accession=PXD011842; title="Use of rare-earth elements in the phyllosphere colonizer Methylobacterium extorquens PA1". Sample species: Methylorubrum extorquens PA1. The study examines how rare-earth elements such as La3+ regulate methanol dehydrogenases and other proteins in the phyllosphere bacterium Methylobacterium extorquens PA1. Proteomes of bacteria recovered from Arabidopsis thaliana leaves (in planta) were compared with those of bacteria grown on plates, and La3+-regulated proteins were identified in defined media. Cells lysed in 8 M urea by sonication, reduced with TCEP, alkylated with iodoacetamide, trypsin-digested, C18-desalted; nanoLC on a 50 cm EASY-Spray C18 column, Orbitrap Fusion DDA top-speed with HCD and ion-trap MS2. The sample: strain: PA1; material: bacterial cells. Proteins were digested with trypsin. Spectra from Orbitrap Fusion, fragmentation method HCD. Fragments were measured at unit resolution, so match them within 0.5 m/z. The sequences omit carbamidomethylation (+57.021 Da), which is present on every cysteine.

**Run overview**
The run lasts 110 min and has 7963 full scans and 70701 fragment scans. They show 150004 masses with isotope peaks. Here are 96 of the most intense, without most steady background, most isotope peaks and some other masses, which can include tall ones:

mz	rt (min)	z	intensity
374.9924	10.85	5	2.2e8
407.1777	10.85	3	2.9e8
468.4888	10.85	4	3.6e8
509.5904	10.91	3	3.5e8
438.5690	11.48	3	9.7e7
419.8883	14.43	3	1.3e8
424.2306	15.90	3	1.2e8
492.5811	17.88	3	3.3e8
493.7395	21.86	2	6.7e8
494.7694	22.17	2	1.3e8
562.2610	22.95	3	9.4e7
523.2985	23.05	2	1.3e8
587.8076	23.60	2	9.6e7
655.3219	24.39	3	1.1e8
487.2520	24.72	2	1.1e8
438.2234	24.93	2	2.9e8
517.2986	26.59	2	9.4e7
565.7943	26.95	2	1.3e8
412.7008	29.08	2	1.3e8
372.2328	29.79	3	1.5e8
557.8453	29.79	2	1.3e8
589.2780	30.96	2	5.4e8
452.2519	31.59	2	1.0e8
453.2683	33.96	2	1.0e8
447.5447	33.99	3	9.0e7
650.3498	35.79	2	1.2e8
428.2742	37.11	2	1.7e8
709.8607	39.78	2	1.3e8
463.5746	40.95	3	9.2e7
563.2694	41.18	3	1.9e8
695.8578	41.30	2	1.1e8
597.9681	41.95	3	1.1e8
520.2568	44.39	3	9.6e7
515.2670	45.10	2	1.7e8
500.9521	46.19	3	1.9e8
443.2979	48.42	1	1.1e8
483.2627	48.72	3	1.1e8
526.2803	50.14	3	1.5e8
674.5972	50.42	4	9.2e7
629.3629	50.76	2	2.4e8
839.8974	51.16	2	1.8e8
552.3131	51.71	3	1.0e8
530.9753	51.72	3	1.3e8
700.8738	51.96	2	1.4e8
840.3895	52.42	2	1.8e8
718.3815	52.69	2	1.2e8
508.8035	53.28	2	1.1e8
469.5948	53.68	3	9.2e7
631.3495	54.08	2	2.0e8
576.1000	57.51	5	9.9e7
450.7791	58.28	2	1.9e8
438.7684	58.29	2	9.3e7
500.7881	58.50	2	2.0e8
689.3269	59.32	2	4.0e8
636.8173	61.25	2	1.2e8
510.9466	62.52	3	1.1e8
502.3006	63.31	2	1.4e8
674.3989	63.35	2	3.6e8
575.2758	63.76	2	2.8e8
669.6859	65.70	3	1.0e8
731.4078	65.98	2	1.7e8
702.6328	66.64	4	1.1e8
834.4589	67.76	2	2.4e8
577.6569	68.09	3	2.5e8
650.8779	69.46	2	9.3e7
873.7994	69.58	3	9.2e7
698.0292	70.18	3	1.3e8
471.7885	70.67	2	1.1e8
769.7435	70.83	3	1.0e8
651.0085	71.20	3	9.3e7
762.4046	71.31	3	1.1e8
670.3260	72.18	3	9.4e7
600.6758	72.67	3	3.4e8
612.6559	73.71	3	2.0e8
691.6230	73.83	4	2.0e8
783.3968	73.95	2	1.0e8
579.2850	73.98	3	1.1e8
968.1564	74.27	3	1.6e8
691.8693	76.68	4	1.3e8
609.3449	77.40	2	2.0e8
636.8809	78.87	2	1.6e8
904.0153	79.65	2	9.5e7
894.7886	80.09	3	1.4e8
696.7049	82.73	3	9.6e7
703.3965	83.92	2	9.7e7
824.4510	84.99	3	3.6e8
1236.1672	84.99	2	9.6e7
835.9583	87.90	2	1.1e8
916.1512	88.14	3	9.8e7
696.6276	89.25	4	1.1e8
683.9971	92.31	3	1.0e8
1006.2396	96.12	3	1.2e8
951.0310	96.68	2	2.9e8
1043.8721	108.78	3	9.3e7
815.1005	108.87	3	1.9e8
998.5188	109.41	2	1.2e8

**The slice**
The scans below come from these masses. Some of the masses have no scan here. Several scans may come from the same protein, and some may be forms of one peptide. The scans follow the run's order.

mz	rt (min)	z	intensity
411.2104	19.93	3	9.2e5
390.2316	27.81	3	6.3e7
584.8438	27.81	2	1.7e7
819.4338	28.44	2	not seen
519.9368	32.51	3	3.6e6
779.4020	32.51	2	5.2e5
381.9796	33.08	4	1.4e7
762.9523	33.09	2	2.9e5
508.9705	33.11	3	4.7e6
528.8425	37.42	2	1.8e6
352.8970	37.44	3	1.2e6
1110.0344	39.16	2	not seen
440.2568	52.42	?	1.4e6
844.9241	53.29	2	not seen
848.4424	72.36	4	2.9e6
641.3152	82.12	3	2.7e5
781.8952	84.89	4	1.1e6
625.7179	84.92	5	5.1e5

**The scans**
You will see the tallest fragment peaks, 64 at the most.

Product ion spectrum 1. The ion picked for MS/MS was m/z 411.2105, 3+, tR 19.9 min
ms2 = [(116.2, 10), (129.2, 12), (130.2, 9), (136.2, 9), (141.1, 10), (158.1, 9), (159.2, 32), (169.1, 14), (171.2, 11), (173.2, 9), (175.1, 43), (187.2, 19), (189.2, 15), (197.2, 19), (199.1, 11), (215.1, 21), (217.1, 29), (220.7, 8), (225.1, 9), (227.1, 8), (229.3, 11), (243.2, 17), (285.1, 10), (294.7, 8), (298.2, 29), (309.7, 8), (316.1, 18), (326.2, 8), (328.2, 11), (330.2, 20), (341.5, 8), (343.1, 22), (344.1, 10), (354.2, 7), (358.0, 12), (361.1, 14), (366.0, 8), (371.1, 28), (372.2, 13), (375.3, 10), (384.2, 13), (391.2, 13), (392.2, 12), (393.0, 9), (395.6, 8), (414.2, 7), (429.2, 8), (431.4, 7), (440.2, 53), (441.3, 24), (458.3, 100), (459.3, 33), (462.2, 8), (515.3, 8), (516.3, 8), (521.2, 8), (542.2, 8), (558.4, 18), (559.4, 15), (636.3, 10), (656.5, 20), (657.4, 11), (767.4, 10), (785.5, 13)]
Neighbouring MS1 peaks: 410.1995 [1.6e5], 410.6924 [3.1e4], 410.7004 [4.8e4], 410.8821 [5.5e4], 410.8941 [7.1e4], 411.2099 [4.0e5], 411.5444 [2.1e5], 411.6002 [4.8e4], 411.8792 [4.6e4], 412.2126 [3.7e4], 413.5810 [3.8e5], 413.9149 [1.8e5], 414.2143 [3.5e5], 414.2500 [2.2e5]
Fragment assignments: y1 +R = 175.1 | y3 +SV = 361.1 | y4 +P = 458.3 | b2 +VS = 187.2 | b3 +E = 316.1 | b4 +L = 429.2 | y4-18 = 440.2 | y5-17 = 542.2 | b2-18 = 169.1 | a2 = 159.2 | y4 isotope = 459.3
Call: VSELEDTPSVR - very strong, 99%
Protein: Large ribosomal subunit protein uL30 (rpmD, A9W4S2, Methylorubrum extorquens)

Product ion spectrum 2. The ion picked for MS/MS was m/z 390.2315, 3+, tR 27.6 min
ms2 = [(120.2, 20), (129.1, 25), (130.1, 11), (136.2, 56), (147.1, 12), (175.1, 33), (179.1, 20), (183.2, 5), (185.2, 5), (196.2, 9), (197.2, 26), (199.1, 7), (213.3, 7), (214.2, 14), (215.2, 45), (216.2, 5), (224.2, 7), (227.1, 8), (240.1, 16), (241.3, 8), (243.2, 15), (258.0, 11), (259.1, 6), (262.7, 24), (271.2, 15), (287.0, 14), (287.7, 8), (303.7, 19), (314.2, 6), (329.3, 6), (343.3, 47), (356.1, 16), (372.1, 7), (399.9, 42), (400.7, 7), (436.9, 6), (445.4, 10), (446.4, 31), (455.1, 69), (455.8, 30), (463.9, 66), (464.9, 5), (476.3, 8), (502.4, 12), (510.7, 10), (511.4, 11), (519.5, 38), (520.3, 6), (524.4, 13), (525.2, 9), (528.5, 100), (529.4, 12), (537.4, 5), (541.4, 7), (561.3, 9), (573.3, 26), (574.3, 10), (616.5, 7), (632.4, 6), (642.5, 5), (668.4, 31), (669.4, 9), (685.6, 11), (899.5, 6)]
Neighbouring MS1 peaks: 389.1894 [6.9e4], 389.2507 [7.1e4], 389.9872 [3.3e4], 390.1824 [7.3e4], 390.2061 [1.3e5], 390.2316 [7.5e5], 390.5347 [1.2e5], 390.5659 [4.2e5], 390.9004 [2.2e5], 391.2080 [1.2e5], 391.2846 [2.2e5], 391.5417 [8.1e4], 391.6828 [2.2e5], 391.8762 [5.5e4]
Fragment assignments: y1 +R = 175.1 | y7(2+) = 399.9 | y8(2+) +Q = 463.9 | y9(2+) +E = 528.5 | b2 +IE = 243.2 | y2-17 = 314.2 | a2 = 215.2 | b5(2+) or y4(2+) = 271.2 | y6(2+) or a3 = 343.3 | y4-17 or b5-17 = 524.4
Call: IEQIGSPIRR - very strong, 99%
Protein: Large ribosomal subunit protein uL30 (rpmD, A9W4S2, Methylorubrum extorquens)

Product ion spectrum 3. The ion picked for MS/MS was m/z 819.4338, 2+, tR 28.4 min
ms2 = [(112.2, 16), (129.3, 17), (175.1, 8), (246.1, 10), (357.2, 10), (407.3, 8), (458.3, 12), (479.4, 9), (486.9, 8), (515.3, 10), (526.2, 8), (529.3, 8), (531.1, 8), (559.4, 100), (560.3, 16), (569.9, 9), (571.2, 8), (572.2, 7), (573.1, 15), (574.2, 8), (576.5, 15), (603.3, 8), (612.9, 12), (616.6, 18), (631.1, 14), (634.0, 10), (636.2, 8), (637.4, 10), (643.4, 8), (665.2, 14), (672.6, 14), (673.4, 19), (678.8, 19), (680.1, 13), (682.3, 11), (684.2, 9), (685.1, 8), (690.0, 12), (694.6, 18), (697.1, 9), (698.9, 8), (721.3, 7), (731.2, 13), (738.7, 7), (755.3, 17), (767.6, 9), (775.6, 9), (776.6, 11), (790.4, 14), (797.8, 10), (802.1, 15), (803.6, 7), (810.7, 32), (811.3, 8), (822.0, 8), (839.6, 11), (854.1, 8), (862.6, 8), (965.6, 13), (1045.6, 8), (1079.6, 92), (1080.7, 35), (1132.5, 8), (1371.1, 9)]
Fragment assignments: y1 +R = 175.1 | y4 +PSV = 458.3 | y5 +T = 559.4 | y7 +ED = 803.6 | y9 +EL = 1045.6 | y10 +S = 1132.5 | y11(2+) +V = 616.6 | b3 +LHR = 407.3 | b9 = 1079.6 | b5-17 = 576.5 | y12(2+) or a6 = 694.6 | parent-18(2+) = 810.7 | y5 isotope = 560.3 | b9 isotope = 1080.7
Call: LHRVSELEDTPSVR - very strong, 99%
Protein: Large ribosomal subunit protein uL30 (rpmD, A9W4S2, Methylorubrum extorquens)

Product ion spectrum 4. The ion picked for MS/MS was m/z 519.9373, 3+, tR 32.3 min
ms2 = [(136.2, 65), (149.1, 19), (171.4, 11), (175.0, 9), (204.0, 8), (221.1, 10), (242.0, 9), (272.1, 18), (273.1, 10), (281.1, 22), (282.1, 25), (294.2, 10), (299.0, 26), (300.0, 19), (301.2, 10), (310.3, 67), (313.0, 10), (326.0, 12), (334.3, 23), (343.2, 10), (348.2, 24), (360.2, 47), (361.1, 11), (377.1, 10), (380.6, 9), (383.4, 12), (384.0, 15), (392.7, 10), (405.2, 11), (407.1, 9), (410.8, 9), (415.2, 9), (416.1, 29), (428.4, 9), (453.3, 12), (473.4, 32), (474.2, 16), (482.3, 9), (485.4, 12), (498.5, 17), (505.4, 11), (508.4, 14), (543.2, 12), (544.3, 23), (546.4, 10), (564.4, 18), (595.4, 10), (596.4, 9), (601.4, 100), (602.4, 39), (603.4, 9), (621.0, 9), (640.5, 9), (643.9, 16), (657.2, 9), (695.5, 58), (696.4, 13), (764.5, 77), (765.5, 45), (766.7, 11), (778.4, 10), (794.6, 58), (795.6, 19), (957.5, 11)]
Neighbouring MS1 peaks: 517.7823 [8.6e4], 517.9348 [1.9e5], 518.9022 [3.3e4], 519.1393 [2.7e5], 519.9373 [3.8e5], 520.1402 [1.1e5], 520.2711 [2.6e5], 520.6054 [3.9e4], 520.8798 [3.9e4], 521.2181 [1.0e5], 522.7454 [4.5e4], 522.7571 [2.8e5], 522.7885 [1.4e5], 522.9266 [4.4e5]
Fragment assignments: y3 +QGR = 360.2 | y4 +L = 473.4 | y5 +A = 544.3 | y6 +G = 601.4 | y7 +Y = 764.5 | b5 = 564.4 | b6 +M = 695.5 | b6(2+) = 348.2 | b7 +V = 794.6 | b8 +Y = 957.5 | immonium Y = 136.2 | y3 isotope = 361.1 | y6 isotope = 602.4 | b6 isotope = 696.4 | y7 isotope = 765.5 | b7 isotope = 795.6
Call: VAQHQMVYGALQGR - very strong, 99%
Protein: BolA family transcriptional regulator (KEC54_00060, A0A1P8QLZ0, Methylorubrum extorquens)

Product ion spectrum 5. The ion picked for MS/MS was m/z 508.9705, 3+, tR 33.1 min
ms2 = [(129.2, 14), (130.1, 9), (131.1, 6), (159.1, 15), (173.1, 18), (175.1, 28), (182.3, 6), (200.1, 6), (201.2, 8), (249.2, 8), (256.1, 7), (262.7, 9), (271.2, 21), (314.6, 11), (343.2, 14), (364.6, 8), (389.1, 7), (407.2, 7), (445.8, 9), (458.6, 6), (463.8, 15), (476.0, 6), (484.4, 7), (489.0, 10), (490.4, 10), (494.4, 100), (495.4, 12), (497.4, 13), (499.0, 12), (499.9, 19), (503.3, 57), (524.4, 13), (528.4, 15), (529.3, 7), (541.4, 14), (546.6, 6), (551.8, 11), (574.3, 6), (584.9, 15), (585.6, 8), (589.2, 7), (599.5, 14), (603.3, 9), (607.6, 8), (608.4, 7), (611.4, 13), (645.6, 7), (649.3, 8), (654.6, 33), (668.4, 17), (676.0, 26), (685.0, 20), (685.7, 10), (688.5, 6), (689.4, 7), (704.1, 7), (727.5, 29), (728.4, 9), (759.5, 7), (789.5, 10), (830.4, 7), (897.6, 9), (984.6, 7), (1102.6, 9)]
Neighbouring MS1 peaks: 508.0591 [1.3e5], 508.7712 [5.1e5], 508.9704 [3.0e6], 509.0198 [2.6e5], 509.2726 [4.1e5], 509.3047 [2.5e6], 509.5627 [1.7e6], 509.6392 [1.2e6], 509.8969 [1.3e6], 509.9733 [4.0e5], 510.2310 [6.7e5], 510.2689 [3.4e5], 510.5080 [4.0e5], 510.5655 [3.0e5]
Compared with scan 2, this peptide measures about 356.22 Da heavier. Shared peaks include scan 2's y1, y8(2+) and y9(2+). Moved by the same mass: that scan's b2 to 599.5 (b5 here).
Fragment assignments: y1 +R = 175.1 | y4 +PIR = 541.4 | y4(2+) = 271.2 | y6(2+) +GS = 343.2 | y8(2+) +QI = 463.8 | y9(2+) +E = 528.4 | y10(2+) +I = 584.9 | b2 +TV = 201.2 | b5 +RIE = 599.5 | b6 +Q = 727.5 | b6(2+) = 364.6 | b8 +IG = 897.6 | b9 +S = 984.6 | b12(2+) +PIR = 676.0 | y4-17 = 524.4 | y5-17 = 611.4 | y6-17 = 668.4 | a2 = 173.1 | parent-18(3+) = 503.3 | b6 isotope = 728.4
Call: TVRIEQIGSPIRR - very strong, 99%
Protein: Large ribosomal subunit protein uL30 (rpmD, A9W4S2, Methylorubrum extorquens)

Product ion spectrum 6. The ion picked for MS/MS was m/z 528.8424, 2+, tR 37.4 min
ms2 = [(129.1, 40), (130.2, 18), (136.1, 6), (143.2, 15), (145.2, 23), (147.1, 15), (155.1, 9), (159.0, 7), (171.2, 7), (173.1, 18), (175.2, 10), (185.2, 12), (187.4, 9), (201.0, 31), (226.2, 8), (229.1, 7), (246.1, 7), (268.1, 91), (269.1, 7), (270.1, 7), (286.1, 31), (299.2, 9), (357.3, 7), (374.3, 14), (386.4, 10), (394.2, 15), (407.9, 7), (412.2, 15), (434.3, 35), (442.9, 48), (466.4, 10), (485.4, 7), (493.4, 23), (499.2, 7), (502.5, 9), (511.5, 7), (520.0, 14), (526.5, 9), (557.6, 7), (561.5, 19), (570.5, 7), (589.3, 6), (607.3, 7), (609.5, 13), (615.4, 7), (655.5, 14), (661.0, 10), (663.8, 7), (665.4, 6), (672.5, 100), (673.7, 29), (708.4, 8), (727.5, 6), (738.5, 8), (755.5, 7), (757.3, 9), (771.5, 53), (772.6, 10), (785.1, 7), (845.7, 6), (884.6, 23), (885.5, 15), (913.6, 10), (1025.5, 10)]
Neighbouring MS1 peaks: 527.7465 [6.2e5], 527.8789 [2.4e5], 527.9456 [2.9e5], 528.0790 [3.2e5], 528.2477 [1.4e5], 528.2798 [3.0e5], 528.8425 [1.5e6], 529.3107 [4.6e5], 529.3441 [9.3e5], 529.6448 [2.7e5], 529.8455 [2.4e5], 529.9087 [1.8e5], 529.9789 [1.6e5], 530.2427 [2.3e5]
Fragment assignments: y1 +K = 147.1 | y3 +LN = 374.3 | y4 +K = 502.5 | y5 +L = 615.4 | y6 +G = 672.5 | y7 +V = 771.5 | y7(2+) = 386.4 | y8 +L = 884.6 | y8(2+) = 442.9 | y9(2+) +T = 493.4 | b2 +AT = 173.1 | b3 +L = 286.1 | y1-18 = 129.1 | y4-17 = 485.4 | b2-18 = 155.1 | b3-18 = 268.1 | b7-18 = 665.4 | a2 = 145.2 | y6-17 or a7 = 655.5 | parent-18(2+) = 520.0 | y6 isotope = 673.7 | y7 isotope = 772.6 | y8 isotope = 885.5
Call: ATLVGLKLNK - very strong, 99%
Protein: Large ribosomal subunit protein uL30 (rpmD, A9W4S2, Methylorubrum extorquens)

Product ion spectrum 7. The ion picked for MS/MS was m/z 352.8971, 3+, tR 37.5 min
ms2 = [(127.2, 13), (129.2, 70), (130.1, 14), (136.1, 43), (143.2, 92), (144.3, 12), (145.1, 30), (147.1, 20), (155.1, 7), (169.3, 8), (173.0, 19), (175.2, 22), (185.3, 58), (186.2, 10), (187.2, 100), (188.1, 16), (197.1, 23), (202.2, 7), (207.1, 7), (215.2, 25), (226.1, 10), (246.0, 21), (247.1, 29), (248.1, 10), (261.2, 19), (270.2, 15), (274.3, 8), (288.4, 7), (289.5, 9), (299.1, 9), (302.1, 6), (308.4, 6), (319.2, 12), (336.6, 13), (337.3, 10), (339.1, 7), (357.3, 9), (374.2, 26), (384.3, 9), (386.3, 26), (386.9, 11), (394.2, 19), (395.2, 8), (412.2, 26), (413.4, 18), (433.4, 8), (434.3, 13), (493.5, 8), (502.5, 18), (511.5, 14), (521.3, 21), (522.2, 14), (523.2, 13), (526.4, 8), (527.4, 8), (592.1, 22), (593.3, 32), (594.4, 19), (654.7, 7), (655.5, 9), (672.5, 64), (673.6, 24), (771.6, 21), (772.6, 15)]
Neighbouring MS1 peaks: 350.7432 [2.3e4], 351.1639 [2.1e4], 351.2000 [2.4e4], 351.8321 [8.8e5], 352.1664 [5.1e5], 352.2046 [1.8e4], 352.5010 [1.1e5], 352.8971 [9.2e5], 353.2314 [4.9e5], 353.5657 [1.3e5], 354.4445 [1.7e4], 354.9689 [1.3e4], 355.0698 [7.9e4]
The same neutral mass as scan 6, at another charge and at about the same time. Recurring here: scan 6's b2, y1, y3, y4, y6, y7, y7(2+) and y9(2+).
Fragment assignments: y1 +K = 147.1 | y2 +N = 261.2 | y3 +L = 374.2 | y4 +K = 502.5 | y5(2+) +L = 308.4 | y6 +G = 672.5 | y7 +V = 771.6 | y7(2+) = 386.3 | y9(2+) +TL = 493.5 | b2 +AT = 173.0 | y1-18 = 129.2 | b2-18 = 155.1 | a2 = 145.1 | y6 isotope = 673.6
Call: ATLVGLKLNK - very strong, 99%
Protein: Large ribosomal subunit protein uL30 (rpmD, A9W4S2, Methylorubrum extorquens)

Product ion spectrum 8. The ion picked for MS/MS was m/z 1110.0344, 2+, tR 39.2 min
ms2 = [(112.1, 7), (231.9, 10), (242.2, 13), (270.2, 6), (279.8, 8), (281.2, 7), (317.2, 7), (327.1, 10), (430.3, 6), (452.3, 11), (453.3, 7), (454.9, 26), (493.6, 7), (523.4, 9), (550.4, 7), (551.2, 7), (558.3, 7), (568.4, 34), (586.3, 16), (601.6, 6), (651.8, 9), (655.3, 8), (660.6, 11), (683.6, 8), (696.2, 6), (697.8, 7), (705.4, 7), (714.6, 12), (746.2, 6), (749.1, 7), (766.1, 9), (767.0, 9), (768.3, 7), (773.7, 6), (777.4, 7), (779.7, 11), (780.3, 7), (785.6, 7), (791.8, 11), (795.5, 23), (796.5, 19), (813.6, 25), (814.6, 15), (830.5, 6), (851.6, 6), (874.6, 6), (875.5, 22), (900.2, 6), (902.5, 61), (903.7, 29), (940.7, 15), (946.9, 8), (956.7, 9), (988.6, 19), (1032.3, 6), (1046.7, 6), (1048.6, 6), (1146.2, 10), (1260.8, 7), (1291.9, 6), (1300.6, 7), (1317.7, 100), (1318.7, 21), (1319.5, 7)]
Fragment assignments: none
Call: none found

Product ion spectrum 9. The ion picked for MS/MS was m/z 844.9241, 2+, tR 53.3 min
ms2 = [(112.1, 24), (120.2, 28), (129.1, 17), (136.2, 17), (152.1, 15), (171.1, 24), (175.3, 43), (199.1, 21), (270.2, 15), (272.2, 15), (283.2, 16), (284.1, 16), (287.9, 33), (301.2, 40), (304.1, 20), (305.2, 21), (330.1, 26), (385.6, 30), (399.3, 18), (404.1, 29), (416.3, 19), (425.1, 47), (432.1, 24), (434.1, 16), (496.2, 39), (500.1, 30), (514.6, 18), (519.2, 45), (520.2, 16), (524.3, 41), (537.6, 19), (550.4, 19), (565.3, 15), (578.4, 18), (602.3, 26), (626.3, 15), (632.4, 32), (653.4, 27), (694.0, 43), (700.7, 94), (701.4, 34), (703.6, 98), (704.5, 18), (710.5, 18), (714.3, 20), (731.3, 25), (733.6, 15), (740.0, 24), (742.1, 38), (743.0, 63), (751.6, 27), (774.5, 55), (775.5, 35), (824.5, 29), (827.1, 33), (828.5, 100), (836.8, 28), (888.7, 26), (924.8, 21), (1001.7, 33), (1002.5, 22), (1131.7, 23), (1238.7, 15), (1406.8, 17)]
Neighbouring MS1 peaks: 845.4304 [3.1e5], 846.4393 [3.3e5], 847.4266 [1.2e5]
Fragment assignments: y1 +R = 175.3 | y2 +E = 304.1 | y3 +Q = 432.1 | y4 +S = 519.2 | y5 +L = 632.4 | y6 +A = 703.6 | y7 +A = 774.5 | y9 +NL = 1001.7 | y13(2+) = 700.7 | b2-18 = 171.1 | b3-18 = 272.2 | y4 isotope = 520.2 | y6 isotope = 704.5 | y7 isotope = 775.5 | y9 isotope = 1002.5
Call: STTPTAENLAALSQER - very strong, 99%
Protein: HEAT repeat domain-containing protein (KEC54_01305, A0AAX3WHN7, Methylorubrum extorquens)

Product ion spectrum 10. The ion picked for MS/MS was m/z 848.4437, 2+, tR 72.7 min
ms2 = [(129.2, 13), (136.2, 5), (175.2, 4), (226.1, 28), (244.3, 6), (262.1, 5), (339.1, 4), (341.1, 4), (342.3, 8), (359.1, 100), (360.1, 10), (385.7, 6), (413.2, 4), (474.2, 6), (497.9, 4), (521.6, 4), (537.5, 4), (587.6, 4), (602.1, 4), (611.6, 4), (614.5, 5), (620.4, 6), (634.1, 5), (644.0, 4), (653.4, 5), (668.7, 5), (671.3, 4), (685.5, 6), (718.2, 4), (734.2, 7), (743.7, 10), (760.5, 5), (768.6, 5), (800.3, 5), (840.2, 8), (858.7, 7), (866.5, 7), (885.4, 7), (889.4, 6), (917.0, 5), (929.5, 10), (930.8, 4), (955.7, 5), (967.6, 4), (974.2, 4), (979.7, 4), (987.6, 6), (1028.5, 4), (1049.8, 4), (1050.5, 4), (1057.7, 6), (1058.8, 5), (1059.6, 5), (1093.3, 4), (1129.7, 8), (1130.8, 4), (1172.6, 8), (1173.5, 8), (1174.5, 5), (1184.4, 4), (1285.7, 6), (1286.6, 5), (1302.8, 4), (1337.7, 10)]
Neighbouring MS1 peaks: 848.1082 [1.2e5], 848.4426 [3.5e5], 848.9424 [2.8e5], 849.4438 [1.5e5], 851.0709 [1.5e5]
Fragment assignments: y3 +PQD = 359.1 | b5 = 474.2 | b9 = 866.5 | b10 +L = 979.7 | b14 = 1337.7 | y3-18 = 341.1 | y3-17 = 342.3 | y3 isotope = 360.1
Call: M[Oxidation]GGVLHALALTTGVPQD - moderate, 65%; else DKFARAVASFEDALR - very weak, 10%; else other - very weak, 25%
More than one peptide fits the precursor and some of the fragments.
Protein: BolA family transcriptional regulator (KEC54_00060, A0A1P8QLZ0, Methylorubrum extorquens), if the peptide is right

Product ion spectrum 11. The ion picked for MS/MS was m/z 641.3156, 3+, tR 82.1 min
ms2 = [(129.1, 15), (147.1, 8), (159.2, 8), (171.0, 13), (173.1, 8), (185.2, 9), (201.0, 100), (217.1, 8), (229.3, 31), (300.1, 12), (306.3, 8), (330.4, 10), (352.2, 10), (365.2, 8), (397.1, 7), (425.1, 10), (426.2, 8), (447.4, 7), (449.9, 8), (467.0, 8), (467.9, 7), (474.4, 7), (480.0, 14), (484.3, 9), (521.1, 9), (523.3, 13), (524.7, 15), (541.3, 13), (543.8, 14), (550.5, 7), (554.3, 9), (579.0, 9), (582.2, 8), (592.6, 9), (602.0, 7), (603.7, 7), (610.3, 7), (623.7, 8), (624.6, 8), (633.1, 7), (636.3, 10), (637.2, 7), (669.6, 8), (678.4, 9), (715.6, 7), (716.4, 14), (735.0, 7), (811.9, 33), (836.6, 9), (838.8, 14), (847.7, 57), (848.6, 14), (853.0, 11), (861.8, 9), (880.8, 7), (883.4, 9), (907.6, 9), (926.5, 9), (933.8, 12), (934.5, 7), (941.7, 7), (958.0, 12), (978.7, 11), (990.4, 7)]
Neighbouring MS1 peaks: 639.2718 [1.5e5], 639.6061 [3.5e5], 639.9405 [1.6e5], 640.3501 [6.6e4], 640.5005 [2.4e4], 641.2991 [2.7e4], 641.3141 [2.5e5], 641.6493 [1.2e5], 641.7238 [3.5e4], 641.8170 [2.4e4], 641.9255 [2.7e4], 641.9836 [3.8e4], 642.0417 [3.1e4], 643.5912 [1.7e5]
Fragment assignments: y1 +K = 147.1 | y3 +AF = 365.2 | y5 +SA = 523.3 | y6 +I = 636.3 | y8 +TV = 836.6 | y9 +A = 907.6 | y10 +A = 978.7 | y16(2+) = 811.9 | y17(2+) +A = 847.7 | b2 +DL = 229.3 | b3 +A = 300.1 | b11(2+) = 543.8 | y1-18 = 129.1 | b9-18 = 926.5 | b15-18(2+) = 735.0 | a2 = 201.0
Call: DLAGDGDHYAATVISAAFK - very strong, 99%
Protein: BolA family transcriptional regulator (KEC54_00060, A0A1P8QLZ0, Methylorubrum extorquens)

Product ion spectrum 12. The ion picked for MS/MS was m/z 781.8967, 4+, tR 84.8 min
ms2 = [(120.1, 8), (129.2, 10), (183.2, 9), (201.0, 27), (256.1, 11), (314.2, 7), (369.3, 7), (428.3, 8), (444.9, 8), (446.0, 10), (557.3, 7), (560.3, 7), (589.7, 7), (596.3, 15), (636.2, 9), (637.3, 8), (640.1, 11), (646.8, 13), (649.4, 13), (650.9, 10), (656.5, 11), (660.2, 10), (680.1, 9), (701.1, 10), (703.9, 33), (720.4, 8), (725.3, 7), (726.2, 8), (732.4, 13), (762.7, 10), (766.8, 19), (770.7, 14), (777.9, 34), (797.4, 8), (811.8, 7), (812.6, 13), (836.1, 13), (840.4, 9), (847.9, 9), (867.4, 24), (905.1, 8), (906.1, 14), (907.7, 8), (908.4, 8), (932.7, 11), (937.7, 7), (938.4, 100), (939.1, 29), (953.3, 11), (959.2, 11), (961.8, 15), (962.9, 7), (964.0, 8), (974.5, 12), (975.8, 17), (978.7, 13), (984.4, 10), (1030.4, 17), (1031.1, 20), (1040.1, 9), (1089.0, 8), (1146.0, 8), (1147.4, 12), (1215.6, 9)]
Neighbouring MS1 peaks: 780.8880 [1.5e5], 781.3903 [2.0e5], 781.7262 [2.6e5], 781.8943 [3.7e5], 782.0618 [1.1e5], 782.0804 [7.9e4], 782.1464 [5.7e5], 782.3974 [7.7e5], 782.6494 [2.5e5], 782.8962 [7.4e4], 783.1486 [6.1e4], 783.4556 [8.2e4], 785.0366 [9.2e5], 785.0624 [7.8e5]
Compared with scan 11, this peptide measures about 1202.63 Da heavier. Shared peaks include scan 11's y6, y9, y10, y16(2+) and y17(2+).
Fragment assignments: y6 = 636.2 | y9 +ATV = 907.7 | y10 +A = 978.7 | y12(2+) +HY = 640.1 | y16(2+) = 811.8 | y17(2+) +A = 847.9 | y19(2+) +DL = 961.8 | y28(3+) = 975.8 | b2 +EA = 201.0 | b3 +L = 314.2 | y3(2+) or b2-18 = 183.2 | immonium F = 120.1
Call: EALPDAHVEIKDLAGDGDHYAATVISAAFK - very strong, 99%
Protein: BolA family transcriptional regulator (KEC54_00060, A0A1P8QLZ0, Methylorubrum extorquens)

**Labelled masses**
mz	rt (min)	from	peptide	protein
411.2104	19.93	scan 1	VSELEDTPSVR	rpmD
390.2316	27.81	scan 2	IEQIGSPIRR	rpmD
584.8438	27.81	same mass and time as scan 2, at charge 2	IEQIGSPIRR	rpmD
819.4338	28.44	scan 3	LHRVSELEDTPSVR	rpmD
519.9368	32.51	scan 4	VAQHQMVYGALQGR	BolA family transcriptional regulator (A0A1P8QLZ0)
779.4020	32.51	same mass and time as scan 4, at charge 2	VAQHQMVYGALQGR	BolA family transcriptional regulator (A0A1P8QLZ0)
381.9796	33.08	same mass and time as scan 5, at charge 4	TVRIEQIGSPIRR	rpmD
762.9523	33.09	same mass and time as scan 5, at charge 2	TVRIEQIGSPIRR	rpmD
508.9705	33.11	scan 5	TVRIEQIGSPIRR	rpmD
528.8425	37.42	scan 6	ATLVGLKLNK	rpmD
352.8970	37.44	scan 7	ATLVGLKLNK	rpmD
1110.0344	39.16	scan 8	unknown	-
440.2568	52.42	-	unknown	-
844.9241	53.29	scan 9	STTPTAENLAALSQER	HEAT repeat domain-containing protein (A0AAX3WHN7)
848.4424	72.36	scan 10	M[Oxidation]GGVLHALALTTGVPQD (uncertain)	BolA family transcriptional regulator (A0A1P8QLZ0), if the peptide is right
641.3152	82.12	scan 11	DLAGDGDHYAATVISAAFK	BolA family transcriptional regulator (A0A1P8QLZ0)
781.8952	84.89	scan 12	EALPDAHVEIKDLAGDGDHYAATVISAAFK	BolA family transcriptional regulator (A0A1P8QLZ0)
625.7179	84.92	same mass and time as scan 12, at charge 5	EALPDAHVEIKDLAGDGDHYAATVISAAFK	BolA family transcriptional regulator (A0A1P8QLZ0)

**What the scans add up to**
- Scans 1, 2, 3, 5, 6 and 7: 5 peptides of Large ribosomal subunit protein uL30 (rpmD, A9W4S2, Methylorubrum extorquens). These scans cover residues 5-17 and 23-46 of its 64 residues.
- Scans 4, 11 and 12: 3 peptides of BolA family transcriptional regulator (KEC54_00060, A0A1P8QLZ0, Methylorubrum extorquens). These scans cover residues 14-43 and 48-61 of its 78 residues. Scan 10 may belong here too.